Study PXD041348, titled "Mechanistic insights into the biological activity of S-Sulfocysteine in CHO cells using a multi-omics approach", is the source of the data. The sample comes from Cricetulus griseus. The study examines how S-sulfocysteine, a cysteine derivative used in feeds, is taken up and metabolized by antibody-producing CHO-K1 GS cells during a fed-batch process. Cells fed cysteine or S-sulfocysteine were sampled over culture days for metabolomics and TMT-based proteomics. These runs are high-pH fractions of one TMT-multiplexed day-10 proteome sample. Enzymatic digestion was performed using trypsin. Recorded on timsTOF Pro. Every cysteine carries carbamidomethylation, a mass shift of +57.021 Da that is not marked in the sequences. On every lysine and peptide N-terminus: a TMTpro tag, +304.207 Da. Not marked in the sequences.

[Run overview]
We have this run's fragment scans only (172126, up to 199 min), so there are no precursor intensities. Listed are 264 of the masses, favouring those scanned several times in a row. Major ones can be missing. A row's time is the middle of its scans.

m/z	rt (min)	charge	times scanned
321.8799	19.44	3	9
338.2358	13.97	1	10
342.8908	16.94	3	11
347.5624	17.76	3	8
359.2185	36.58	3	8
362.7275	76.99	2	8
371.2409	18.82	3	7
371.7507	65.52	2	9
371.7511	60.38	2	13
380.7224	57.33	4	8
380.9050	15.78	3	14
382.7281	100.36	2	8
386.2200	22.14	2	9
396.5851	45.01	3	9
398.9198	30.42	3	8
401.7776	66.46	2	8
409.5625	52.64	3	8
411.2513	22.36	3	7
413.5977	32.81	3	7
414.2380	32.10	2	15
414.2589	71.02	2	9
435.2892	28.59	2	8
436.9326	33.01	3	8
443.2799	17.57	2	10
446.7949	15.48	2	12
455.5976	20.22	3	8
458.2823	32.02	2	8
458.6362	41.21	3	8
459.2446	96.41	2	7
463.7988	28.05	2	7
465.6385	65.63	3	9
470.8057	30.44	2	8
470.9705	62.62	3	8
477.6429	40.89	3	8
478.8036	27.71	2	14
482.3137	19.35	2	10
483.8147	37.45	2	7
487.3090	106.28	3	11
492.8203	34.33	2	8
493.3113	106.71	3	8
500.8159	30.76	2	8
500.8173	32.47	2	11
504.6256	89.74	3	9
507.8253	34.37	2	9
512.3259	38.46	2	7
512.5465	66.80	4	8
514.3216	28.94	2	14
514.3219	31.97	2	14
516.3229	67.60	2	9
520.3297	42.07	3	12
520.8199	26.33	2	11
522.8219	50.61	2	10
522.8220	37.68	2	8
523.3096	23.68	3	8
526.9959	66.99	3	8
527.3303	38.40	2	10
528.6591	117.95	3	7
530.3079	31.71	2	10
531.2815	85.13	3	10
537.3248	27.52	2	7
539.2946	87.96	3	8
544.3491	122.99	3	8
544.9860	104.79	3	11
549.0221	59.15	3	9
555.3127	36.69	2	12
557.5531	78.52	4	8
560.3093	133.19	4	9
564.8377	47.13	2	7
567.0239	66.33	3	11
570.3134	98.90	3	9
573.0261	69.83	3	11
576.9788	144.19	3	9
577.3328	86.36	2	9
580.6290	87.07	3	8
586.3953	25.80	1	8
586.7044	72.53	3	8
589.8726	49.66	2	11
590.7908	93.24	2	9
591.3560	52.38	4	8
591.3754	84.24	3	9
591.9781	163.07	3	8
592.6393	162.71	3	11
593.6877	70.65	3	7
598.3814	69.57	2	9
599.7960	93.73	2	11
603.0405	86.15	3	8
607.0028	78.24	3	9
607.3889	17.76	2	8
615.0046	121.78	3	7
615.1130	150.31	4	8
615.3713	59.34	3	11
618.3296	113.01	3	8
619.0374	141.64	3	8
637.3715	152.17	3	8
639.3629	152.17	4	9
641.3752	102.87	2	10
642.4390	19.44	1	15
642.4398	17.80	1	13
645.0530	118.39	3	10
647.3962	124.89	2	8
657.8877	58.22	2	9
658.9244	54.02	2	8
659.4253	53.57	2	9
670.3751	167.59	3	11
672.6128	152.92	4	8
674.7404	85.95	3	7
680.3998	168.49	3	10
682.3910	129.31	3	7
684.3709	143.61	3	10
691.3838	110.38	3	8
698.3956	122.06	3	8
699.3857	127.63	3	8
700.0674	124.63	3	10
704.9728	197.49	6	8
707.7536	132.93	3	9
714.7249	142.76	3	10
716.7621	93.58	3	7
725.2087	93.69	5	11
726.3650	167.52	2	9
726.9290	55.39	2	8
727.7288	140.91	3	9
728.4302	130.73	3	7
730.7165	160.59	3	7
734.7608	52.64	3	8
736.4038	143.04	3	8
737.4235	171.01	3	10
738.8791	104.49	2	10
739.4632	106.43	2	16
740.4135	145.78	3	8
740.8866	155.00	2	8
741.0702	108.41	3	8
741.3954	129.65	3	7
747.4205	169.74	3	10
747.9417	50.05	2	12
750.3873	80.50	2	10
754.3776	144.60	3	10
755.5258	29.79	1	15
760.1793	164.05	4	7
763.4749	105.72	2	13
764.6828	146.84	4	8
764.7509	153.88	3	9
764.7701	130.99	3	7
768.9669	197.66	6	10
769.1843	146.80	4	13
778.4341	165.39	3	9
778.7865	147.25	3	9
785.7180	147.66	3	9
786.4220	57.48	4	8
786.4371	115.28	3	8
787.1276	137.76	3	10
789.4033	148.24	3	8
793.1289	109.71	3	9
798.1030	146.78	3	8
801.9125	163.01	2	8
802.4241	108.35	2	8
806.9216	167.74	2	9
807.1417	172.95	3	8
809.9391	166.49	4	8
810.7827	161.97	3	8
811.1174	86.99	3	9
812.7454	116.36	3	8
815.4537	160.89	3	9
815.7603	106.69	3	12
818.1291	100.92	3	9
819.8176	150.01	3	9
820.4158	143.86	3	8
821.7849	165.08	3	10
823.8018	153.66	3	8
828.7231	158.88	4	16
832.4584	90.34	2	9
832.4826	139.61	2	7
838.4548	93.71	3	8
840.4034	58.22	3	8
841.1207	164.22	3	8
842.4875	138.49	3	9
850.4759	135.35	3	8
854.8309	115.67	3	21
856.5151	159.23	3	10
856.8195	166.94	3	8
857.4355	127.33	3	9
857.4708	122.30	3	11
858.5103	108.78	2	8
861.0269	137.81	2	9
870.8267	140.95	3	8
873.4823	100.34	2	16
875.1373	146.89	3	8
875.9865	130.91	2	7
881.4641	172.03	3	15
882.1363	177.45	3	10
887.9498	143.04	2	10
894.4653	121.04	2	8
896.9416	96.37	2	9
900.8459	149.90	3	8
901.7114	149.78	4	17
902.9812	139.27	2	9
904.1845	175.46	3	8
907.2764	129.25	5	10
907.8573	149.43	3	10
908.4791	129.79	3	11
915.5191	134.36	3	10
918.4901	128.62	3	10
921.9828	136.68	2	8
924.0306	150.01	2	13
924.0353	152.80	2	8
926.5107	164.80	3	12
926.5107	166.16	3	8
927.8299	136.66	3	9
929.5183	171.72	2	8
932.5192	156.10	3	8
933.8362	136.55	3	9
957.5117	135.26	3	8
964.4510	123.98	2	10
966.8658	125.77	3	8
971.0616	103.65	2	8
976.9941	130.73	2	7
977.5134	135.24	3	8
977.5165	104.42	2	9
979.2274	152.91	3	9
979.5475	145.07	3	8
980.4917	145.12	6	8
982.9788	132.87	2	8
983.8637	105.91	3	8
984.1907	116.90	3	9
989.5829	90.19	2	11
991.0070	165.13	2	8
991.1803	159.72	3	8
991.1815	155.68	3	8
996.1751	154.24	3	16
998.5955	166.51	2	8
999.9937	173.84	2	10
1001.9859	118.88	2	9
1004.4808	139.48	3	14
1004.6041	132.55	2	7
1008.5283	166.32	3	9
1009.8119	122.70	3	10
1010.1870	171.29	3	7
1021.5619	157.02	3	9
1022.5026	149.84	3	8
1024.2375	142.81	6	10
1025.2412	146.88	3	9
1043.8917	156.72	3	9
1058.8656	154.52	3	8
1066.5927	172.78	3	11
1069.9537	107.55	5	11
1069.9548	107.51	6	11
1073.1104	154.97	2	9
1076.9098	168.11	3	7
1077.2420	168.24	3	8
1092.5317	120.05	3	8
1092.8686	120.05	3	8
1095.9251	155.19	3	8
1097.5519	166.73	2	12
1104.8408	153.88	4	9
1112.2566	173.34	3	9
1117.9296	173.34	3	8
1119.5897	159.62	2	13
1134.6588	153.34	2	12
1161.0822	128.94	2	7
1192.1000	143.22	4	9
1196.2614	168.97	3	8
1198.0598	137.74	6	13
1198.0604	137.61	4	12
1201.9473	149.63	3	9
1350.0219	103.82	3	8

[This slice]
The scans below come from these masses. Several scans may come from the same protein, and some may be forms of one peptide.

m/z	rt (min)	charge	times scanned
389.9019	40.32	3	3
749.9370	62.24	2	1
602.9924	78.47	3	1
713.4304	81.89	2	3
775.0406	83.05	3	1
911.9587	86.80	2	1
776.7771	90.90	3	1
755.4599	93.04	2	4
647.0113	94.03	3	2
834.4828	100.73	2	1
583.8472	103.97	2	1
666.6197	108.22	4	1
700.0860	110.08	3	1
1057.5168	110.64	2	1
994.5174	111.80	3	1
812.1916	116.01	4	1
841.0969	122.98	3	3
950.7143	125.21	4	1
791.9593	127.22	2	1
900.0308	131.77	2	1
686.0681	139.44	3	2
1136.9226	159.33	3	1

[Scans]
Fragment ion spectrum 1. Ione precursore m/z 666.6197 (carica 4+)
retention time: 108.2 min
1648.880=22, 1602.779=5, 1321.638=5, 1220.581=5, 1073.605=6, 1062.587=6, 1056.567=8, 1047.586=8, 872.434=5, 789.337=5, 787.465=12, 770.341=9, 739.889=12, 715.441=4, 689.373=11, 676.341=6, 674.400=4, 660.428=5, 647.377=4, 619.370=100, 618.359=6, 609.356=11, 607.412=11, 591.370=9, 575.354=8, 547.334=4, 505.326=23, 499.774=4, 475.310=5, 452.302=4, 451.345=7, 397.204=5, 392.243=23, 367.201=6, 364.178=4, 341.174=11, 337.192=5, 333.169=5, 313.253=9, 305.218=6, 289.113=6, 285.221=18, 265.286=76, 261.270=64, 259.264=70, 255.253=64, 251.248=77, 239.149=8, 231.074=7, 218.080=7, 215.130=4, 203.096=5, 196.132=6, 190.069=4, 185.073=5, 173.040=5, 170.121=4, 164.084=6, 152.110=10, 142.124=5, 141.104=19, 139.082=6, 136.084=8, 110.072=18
Leading candidate: SLNPALDGLTCGLTSHDKR
Confidence: high
Protein: WD repeat-containing protein 47 isoform X1 (Wdr47, A0A9J7F537)
Interpreted peaks: 110.072: immonium H, 392.243: b1, 505.326: b2, 591.370: a3, 607.412: y2, 609.356: y8^2, 619.370: b3, 689.373: y9^2, 739.889: y10^2, 787.465: b5, 1047.586: y6, 1648.880: y12

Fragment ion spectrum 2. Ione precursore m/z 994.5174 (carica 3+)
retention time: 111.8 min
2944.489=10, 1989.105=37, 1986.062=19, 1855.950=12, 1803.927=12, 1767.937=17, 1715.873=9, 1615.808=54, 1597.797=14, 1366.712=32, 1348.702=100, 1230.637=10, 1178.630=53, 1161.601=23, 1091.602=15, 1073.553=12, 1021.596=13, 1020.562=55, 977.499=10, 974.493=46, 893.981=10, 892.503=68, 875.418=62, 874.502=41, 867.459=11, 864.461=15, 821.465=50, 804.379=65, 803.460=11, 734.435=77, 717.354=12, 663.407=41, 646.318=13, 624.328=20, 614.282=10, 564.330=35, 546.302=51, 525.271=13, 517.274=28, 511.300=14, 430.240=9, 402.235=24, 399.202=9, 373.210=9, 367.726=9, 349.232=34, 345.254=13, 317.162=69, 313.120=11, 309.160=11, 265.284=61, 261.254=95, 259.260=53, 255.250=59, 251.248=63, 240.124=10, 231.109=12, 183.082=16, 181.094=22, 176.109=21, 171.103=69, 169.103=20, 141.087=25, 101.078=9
Leading candidate: GTTVASAQASSTPTSVASVVASAESPASR
Confidence: high
Protein: MAU2 chromatid cohesion factor homolog (H671_1g1165, A0A061IQY6)
Interpreted peaks: 373.210: internal-TTVA, 430.240: y4, 517.274: y5, 564.330: b3, 646.318: y6, 663.407: b4, 717.354: y7, 734.435: b5, 803.460: b6-H2O, 804.379: y8, 821.465: b6, 874.502: b7-H2O, 875.418: y9, 892.503: b7, 974.493: y10, 1020.562: b8, 1073.553: y11, 1091.602: b9, 1161.601: b10-NH3, 1178.630: b10, 1348.702: b12-H2O, 1366.712: b12, 1597.797: y17-H2O, 1615.808: y17, 1803.927: y19

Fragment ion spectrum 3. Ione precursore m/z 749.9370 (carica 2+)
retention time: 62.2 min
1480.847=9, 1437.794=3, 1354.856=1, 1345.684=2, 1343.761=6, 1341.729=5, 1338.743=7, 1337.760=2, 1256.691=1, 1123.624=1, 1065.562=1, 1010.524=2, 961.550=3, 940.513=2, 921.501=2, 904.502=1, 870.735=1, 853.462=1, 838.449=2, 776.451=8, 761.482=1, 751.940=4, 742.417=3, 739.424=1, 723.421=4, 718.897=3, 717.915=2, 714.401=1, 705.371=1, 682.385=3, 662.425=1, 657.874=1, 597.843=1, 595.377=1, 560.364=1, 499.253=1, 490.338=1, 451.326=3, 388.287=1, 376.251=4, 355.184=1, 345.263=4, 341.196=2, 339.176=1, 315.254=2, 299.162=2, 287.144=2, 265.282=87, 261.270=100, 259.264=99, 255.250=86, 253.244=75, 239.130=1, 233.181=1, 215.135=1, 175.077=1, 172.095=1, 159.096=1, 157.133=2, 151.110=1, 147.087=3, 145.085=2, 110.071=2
Leading candidate: ALATDQGSK
Confidence: medium
Protein: Ragulator complex protein LAMTOR3 (Lamtor3, A0A8C2M4Y5), if the peptide is right
Interpreted peaks: 376.251: b1, 451.326: y1, 560.364: b3, 595.377: y3, 723.421: y4, 776.451: b5, 838.449: y5, 904.502: b6, 921.501: y6-H2O, 1010.524: y7, 1123.624: y8

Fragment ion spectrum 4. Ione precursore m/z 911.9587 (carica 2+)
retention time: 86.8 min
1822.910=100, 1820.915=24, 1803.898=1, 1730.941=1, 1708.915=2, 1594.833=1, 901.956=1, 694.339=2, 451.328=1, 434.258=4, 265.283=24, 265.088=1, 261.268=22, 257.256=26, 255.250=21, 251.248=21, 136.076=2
Leading candidate: EPYMCVQCK
Confidence: fairly high
Protein: MAU2 chromatid cohesion factor homolog (H671_1g1165, A0A061IQY6)
Interpreted peaks: 136.076: immonium Y, 434.258: b1, 451.328: y1, 1822.910: precursor

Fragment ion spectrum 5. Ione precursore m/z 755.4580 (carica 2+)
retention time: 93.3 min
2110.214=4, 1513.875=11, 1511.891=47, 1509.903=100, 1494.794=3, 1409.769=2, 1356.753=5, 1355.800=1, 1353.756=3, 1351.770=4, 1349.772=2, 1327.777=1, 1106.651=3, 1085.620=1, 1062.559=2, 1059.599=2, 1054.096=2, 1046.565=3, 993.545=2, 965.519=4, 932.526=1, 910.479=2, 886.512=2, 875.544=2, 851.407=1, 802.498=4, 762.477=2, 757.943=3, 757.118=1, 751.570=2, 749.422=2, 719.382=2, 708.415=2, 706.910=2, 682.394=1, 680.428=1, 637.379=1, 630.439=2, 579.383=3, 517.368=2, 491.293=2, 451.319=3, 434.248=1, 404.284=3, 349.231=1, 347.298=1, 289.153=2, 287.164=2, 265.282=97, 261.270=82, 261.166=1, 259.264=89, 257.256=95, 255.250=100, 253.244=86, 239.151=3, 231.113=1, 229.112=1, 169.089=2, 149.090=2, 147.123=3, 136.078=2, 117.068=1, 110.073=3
Leading candidate: VLLGDEQK
Confidence: fairly high
Protein: E3 ubiquitin-protein ligase listerin (Ltn1, A0A8C2MX58)
Interpreted peaks: 404.284: b1, 451.319: y1, 517.368: b2, 579.383: y2, 630.439: b3, 708.415: y3, 802.498: b5, 993.545: y6, 1059.599: b7, 1106.651: y7, 1509.903: precursor

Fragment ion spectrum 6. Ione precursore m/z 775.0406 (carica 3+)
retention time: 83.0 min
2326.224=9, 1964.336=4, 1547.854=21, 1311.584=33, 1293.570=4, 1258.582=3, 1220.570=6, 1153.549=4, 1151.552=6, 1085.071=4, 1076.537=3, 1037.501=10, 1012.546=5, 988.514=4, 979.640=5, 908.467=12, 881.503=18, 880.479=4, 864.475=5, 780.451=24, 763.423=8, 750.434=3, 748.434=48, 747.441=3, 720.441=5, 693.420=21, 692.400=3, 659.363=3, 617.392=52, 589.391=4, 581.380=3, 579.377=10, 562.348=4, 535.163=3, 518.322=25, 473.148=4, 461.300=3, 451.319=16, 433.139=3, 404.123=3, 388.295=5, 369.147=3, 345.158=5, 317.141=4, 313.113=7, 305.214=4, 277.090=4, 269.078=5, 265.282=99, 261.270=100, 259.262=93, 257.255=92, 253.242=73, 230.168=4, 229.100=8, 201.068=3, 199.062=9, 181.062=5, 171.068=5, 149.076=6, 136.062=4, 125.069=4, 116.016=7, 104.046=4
Leading candidate: GGVVMCENCMTSNQK
Confidence: high
Protein: MAU2 chromatid cohesion factor homolog (H671_1g1165, A0A061IQY6)
Interpreted peaks: 305.214: tag ion, 404.123: internal-CEN, 451.319: y1, 518.322: b3, 535.163: internal-MCEN, 562.348: y2-NH3, 579.377: y2, 617.392: b4, 693.420: y3, 720.441: a5, 748.434: b5, 763.423: y4-NH3, 780.451: y4, 864.475: y5-NH3, 881.503: y5, 908.467: b6, 1012.546: y6, 1037.501: b7, 1151.552: b8, 1293.570: b9-H2O, 1311.584: b9

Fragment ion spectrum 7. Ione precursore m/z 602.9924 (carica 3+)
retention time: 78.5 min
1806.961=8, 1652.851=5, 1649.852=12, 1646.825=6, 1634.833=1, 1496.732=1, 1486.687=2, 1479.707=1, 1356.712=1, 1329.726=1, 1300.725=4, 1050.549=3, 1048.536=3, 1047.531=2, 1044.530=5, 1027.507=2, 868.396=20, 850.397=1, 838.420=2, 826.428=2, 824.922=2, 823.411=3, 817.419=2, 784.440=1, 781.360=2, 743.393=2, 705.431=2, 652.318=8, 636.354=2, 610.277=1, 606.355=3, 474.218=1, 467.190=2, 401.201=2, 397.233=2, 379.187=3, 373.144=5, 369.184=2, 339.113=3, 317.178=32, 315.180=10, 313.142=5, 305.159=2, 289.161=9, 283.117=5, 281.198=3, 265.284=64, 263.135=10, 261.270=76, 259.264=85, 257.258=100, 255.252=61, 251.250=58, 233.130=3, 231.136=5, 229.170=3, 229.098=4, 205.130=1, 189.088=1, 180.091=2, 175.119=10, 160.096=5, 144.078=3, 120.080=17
Leading candidate: SKDSEGSWFR
Confidence: fairly high
Protein: Nipsnap homolog 1 (Nipsnap1, A0A8C2M428)
Interpreted peaks: 120.080: immonium F, 175.119: y1, 305.159: y2-NH3, 652.318: y5, 743.393: b8^2, 781.360: y6, 868.396: y7, 1806.961: precursor

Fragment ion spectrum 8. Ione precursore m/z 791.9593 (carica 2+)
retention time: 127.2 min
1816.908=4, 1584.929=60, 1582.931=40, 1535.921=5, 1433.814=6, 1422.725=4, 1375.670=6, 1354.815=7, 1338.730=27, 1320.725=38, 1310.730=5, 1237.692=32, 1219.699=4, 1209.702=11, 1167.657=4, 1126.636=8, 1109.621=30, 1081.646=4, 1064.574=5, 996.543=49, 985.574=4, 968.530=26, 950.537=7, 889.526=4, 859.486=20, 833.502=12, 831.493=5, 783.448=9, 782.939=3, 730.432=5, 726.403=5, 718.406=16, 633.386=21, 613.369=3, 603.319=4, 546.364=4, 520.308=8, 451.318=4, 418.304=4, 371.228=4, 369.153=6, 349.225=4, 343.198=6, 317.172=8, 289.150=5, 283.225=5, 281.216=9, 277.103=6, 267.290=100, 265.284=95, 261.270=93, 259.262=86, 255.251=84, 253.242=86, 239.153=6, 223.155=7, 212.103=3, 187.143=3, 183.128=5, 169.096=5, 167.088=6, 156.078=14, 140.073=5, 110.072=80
Leading candidate: TNLPEHLQTLL
Confidence: high
Protein: E3 ubiquitin-protein ligase listerin (Ltn1, A0A8C2MX58)
Interpreted peaks: 110.072: immonium H, 343.198: internal-LQT, 520.308: b2, 633.386: b3, 726.403: b10^2, 730.432: b4, 782.939: precursor-H2O^2, 783.448: precursor-NH3^2, 831.493: a5, 859.486: b5, 950.537: y8, 996.543: b6, 1109.621: b7, 1219.699: b8-H2O, 1237.692: b8, 1310.730: a9, 1320.725: b9-H2O, 1338.730: b9, 1433.814: b10-H2O

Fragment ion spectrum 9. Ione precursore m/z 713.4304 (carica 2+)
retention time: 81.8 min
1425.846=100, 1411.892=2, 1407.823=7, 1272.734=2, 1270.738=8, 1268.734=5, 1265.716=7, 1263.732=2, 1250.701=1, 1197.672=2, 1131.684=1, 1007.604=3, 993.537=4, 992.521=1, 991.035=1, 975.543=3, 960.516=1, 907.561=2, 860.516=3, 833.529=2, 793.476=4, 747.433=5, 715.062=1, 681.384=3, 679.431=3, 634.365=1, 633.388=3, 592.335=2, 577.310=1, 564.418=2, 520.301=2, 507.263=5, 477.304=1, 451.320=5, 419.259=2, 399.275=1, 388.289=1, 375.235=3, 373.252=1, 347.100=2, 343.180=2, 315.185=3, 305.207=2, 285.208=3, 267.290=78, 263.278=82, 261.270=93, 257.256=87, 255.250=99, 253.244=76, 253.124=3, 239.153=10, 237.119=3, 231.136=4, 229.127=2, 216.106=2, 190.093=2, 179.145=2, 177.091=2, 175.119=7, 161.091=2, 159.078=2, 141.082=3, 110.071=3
Leading candidate: NTLNIDK
Confidence: fairly high
Protein: Nucleoporin p58/p45 (Nup58, G3H8R9)
Interpreted peaks: 419.259: b1, 451.320: y1, 520.301: b2, 633.388: b3, 679.431: y3, 747.433: b4, 793.476: y4, 860.516: b5, 975.543: b6, 1007.604: y6

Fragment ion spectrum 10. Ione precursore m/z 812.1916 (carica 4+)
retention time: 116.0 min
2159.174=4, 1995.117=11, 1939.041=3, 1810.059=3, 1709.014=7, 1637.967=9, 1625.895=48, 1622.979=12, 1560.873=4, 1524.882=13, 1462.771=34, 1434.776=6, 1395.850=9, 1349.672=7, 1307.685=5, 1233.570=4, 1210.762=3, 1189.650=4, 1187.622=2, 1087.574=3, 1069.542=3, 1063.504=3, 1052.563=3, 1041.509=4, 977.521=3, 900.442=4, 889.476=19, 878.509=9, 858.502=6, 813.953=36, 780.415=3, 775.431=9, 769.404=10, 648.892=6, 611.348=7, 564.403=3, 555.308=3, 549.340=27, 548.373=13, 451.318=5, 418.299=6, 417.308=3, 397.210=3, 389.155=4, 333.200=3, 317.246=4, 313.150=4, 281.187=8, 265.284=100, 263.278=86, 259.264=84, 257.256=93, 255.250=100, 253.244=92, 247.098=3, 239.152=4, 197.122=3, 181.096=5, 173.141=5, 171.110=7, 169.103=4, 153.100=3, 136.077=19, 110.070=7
Leading candidate: LMPENPTYGETAIEVSNKDPK
Confidence: high
Protein: E3 ubiquitin-protein ligase listerin (Ltn1, A0A8C2MX58)
Interpreted peaks: 136.077: immonium Y, 418.299: b1, 451.318: y1, 548.373: y2, 549.340: b2, 648.892: y6^2, 775.431: b4, 889.476: b5, 1087.574: b7, 1307.685: b9, 1349.672: b19^2, 1395.850: y7, 1524.882: y8, 1637.967: y9, 1709.014: y10, 1810.059: y11, 2159.174: y14

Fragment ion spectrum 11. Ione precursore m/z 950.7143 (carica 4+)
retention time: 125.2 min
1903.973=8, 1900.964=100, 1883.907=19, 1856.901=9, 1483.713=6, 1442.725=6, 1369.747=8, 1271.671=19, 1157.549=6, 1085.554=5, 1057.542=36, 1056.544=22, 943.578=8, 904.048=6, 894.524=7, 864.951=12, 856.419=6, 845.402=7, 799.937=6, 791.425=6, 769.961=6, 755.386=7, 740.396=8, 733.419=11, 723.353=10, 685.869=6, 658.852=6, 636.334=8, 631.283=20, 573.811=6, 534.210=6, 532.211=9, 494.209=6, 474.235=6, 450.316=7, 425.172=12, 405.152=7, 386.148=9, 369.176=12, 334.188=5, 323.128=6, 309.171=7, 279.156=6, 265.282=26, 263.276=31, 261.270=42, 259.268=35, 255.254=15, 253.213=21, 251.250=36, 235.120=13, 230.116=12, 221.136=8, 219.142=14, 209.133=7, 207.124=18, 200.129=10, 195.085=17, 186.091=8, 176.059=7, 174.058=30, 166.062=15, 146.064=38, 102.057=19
Leading candidate: no peptide assigned

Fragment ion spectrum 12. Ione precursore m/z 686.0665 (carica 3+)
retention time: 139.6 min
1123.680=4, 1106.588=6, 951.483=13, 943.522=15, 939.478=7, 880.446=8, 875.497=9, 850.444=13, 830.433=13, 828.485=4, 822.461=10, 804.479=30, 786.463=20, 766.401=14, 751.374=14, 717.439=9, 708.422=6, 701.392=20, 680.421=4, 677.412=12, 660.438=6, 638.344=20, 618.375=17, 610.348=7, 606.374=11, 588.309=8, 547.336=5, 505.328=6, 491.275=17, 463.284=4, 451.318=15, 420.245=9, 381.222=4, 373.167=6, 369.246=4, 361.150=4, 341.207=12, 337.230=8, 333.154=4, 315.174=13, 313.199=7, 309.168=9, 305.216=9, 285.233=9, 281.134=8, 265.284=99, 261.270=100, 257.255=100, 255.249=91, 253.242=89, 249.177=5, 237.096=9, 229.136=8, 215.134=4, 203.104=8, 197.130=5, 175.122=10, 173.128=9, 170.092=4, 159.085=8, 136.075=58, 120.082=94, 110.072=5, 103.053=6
Leading candidate: LAEVSIAFVNEQK
Confidence: high
Protein: E3 ubiquitin-protein ligase listerin (Ltn1, A0A8C2MX58)
Interpreted peaks: 120.082: immonium F, 305.216: tag ion, 451.318: y1, 618.375: b3, 708.422: y3, 717.439: b4, 786.463: b5-H2O, 804.479: b5, 822.461: y4
Probable second peptide in the scan: DAFQNAYLELGGLGER [z=3] - 491.275: b2, 588.309: y6, 638.344: b3, 701.392: y7, 766.401: b4, 830.433: y8, 880.446: b5, 943.522: y9, 951.483: b6

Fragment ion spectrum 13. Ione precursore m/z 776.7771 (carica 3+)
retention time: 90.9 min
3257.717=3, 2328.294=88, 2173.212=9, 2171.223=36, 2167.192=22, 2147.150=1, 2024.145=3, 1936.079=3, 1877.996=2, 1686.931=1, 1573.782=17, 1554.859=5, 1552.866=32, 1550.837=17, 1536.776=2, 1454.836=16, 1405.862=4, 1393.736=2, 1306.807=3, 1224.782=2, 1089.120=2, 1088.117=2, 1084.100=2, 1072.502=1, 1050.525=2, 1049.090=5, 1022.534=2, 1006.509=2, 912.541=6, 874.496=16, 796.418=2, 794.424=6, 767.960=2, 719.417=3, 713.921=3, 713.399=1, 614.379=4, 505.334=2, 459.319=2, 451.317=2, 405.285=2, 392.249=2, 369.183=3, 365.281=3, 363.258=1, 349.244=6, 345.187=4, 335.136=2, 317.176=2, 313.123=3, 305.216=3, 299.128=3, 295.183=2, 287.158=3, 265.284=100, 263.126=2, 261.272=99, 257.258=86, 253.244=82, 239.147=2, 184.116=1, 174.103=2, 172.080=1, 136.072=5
Leading candidate: SISSDEVKPYYK
Confidence: fairly high
Protein: E3 ubiquitin-protein ligase listerin (Ltn1, A0A8C2MX58)
Interpreted peaks: 305.216: tag ion, 392.249: b1, 451.317: y1, 505.334: b2, 614.379: y2, 719.417: b8-NH3^2, 767.960: y7^2, 794.424: b5, 874.496: y4, 1022.534: b7, 1306.807: y5, 1405.862: y6, 1454.836: b8, 1877.996: b11

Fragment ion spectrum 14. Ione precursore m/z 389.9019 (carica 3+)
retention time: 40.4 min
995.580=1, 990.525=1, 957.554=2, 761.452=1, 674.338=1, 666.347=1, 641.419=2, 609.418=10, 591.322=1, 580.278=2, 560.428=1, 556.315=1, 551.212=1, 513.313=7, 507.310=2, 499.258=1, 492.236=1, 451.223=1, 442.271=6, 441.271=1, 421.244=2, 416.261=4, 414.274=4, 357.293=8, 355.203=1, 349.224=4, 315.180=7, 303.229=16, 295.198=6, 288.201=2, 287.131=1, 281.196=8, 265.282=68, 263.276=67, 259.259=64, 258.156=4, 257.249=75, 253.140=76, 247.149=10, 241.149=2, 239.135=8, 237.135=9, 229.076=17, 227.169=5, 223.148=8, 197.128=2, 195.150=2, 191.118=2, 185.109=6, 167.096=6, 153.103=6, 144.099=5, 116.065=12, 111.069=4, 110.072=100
Leading candidate: HNVPQIR
Confidence: fairly high
Protein: E3 ubiquitin-protein ligase listerin (Ltn1, A0A8C2MX58)
Interpreted peaks: 110.072: immonium H, 288.201: y2, 355.203: y6-NH3^2, 414.274: a1, 416.261: y3, 442.271: b1, 513.313: y4, 556.315: b2

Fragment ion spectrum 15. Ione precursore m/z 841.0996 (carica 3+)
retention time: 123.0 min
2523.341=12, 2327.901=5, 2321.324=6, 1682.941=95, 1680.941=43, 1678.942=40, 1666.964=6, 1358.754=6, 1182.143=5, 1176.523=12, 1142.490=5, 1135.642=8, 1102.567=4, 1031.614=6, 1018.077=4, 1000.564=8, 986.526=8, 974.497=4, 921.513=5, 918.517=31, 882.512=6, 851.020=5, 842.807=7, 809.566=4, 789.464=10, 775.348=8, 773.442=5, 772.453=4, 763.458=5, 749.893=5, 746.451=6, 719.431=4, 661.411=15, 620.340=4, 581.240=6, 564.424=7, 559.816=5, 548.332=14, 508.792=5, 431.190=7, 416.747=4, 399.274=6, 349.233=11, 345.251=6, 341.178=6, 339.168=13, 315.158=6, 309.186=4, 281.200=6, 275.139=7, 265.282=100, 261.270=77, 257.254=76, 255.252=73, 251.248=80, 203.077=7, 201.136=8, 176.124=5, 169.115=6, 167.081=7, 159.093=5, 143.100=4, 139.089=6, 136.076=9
Leading candidate: ATALQEISQVCQLCQQSPR
Confidence: fairly high
Protein: MAU2 chromatid cohesion factor homolog (H671_1g1165, A0A061IQY6)
Interpreted peaks: 548.332: b3, 661.411: b4, 772.453: b5-NH3, 775.348: y6, 789.464: b5, 918.517: b6, 1031.614: b7, 1176.523: y9

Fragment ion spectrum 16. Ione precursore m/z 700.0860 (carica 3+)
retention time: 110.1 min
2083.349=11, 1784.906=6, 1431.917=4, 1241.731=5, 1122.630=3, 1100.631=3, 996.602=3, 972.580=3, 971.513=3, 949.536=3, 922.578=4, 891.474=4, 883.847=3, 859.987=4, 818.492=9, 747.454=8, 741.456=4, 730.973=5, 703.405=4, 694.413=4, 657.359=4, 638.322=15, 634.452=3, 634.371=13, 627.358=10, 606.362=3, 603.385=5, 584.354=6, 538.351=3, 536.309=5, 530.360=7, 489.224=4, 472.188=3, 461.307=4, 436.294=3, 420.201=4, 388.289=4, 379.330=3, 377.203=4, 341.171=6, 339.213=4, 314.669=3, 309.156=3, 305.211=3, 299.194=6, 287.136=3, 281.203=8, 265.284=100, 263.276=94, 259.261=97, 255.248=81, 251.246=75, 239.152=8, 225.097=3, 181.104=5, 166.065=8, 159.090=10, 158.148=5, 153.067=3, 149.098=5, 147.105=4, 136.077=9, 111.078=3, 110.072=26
Leading candidate: unidentified

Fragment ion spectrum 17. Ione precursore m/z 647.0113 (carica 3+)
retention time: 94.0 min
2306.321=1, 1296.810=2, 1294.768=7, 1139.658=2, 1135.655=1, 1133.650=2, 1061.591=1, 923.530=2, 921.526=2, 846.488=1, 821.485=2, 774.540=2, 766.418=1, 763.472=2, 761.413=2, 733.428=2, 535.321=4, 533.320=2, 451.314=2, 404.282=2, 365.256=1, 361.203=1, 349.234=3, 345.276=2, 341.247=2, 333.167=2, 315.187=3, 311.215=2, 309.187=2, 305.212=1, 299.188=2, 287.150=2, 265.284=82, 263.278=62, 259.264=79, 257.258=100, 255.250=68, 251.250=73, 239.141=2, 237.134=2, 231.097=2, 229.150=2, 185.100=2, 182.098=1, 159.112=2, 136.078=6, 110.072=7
Leading candidate: VMPEPCTGPAHGLLR
Confidence: fairly high
Protein: MAU2 chromatid cohesion factor homolog (H671_1g1165, A0A061IQY6)
Interpreted peaks: 110.072: immonium H, 305.212: tag ion, 404.282: b1, 535.321: b2, 761.413: b4, 921.526: y9

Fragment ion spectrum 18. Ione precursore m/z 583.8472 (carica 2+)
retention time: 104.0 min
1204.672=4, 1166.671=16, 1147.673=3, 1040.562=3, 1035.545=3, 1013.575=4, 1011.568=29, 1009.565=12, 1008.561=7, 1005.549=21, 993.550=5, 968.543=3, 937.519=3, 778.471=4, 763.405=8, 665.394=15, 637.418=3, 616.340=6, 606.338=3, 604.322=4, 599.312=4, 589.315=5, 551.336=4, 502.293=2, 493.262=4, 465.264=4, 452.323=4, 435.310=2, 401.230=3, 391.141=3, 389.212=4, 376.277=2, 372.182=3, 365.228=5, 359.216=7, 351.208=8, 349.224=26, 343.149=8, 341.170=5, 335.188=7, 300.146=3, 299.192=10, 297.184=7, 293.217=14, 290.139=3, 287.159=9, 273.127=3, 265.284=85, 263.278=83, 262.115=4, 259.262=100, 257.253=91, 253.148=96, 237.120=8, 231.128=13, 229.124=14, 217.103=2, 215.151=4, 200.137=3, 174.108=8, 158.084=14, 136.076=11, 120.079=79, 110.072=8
Leading candidate: VFNIVDR
Confidence: fairly high
Protein: E3 ubiquitin-protein ligase listerin (Ltn1, A0A8C2MX58)
Interpreted peaks: 120.079: immonium F, 290.139: y2, 372.182: y3-NH3, 389.212: y3, 502.293: y4, 599.312: y5-NH3, 616.340: y5, 665.394: b3, 763.405: y6, 778.471: b4, 1166.671: precursor

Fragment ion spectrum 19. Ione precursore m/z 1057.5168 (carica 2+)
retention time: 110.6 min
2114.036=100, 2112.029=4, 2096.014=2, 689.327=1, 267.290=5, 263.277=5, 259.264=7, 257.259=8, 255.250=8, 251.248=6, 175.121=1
Leading candidate: SFESTVGQGLDTYSYR
Confidence: low
Protein: Cation-dependent mannose-6-phosphate receptor (M6pr, A0A8C2MCD2), if the peptide is right
Interpreted peaks: 175.121: y1, 689.327: y5, 2114.036: precursor

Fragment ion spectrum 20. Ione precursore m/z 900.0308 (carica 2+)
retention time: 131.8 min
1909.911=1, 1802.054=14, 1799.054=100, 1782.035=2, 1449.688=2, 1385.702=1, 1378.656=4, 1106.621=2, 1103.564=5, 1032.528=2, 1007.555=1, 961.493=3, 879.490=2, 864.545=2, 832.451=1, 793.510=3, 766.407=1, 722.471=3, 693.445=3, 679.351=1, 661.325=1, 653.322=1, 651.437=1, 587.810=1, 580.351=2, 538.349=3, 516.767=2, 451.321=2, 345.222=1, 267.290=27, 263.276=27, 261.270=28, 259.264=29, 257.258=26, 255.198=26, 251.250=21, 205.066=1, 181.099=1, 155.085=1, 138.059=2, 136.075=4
Leading candidate: CTSLLQVIEK
Confidence: fairly high
Protein: E3 ubiquitin-protein ligase listerin (Ltn1, A0A8C2MX58)
Interpreted peaks: 451.321: y1, 580.351: y2, 653.322: b3, 693.445: y3, 766.407: b4, 879.490: b5, 1007.555: b6, 1106.621: b7, 1799.054: precursor

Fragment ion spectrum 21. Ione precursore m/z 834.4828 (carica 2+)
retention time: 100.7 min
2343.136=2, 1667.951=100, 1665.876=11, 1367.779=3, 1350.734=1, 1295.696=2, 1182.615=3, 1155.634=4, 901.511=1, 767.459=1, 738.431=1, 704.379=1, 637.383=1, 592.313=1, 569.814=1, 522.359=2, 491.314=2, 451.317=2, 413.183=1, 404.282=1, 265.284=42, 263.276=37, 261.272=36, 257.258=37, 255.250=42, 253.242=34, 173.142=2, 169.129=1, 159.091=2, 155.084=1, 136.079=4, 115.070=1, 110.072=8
Leading candidate: unknown

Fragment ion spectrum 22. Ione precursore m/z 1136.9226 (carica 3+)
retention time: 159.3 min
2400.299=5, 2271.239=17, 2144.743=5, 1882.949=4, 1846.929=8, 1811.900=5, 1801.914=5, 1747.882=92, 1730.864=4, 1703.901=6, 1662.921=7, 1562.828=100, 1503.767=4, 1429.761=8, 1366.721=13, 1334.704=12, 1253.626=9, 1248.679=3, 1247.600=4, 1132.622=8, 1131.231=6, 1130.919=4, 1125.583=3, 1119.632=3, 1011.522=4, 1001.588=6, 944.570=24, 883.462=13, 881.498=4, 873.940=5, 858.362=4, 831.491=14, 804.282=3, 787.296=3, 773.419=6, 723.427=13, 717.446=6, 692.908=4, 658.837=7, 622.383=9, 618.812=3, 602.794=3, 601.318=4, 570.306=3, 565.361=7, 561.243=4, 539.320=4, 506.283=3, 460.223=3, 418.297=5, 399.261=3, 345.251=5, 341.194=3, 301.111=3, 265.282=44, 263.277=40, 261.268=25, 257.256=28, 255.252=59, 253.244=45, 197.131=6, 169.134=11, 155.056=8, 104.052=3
Leading candidate: LGELNIGMDSLGNEVPVLNQQCTGNK
Confidence: high
Protein: WD repeat-containing protein 47 isoform X1 (Wdr47, A0A9J7F537)
Interpreted peaks: 104.052: immonium M, 301.111: internal-GNE, 418.297: b1, 565.361: y2, 618.812: y8-NH3^2, 622.383: y3, 717.446: b4, 723.427: y4, 831.491: b5, 883.462: y5, 944.570: b6, 1001.588: b7, 1011.522: y6, 1130.919: precursor-H2O^3, 1132.622: b8, 1253.626: y8, 1334.704: b10, 1366.721: y9, 1429.761: b11-H2O, 1562.828: y11, 1730.864: b14-NH3, 1747.882: b14, 1846.929: b15

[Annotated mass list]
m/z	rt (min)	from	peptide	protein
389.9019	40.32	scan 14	HNVPQIR	Ltn1
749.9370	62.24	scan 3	ALATDQGSK (uncertain)	Lamtor3, if the peptide is right
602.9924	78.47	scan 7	SKDSEGSWFR	Nipsnap1
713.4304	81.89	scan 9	NTLNIDK	Nup58
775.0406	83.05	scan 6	GGVVMCENCMTSNQK	MAU2 chromatid cohesion factor homolog (A0A061IQY6)
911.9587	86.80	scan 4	EPYMCVQCK	MAU2 chromatid cohesion factor homolog (A0A061IQY6)
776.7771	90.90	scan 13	SISSDEVKPYYK	Ltn1
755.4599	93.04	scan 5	VLLGDEQK	Ltn1
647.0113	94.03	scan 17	VMPEPCTGPAHGLLR	MAU2 chromatid cohesion factor homolog (A0A061IQY6)
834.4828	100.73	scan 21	not assigned	-
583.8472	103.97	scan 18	VFNIVDR	Ltn1
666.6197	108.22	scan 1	SLNPALDGLTCGLTSHDKR	Wdr47
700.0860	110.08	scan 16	not assigned	-
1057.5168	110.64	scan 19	SFESTVGQGLDTYSYR (uncertain)	M6pr, if the peptide is right
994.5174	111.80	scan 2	GTTVASAQASSTPTSVASVVASAESPASR	MAU2 chromatid cohesion factor homolog (A0A061IQY6)
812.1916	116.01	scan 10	LMPENPTYGETAIEVSNKDPK	Ltn1
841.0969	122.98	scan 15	ATALQEISQVCQLCQQSPR	MAU2 chromatid cohesion factor homolog (A0A061IQY6)
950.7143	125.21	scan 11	not assigned	-
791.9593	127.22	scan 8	TNLPEHLQTLL	Ltn1
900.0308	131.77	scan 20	CTSLLQVIEK	Ltn1
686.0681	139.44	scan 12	LAEVSIAFVNEQK	Ltn1
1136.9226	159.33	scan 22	LGELNIGMDSLGNEVPVLNQQCTGNK	Wdr47

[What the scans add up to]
- Scans 1 and 22: 2 peptides of WD repeat-containing protein 47 isoform X1 (Wdr47, A0A9J7F537). These scans cover residues 342-360 and 514-539 of its 952 residues.
- Scans 2, 4, 6, 15 and 17: 5 peptides of MAU2 chromatid cohesion factor homolog (H671_1g1165, A0A061IQY6). These scans cover residues 198-216, 502-516, 767-795, 868-876 and 887-901 of its 1085 residues.
- Scans 5, 8, 10, 12, 13, 14, 18 and 20: 8 peptides of E3 ubiquitin-protein ligase listerin (Ltn1, A0A8C2MX58). These scans cover residues 297-303, 631-643, 666-673, 746-755, 1132-1143, 1405-1415, 1551-1571 and 1622-1628 of its 1798 residues.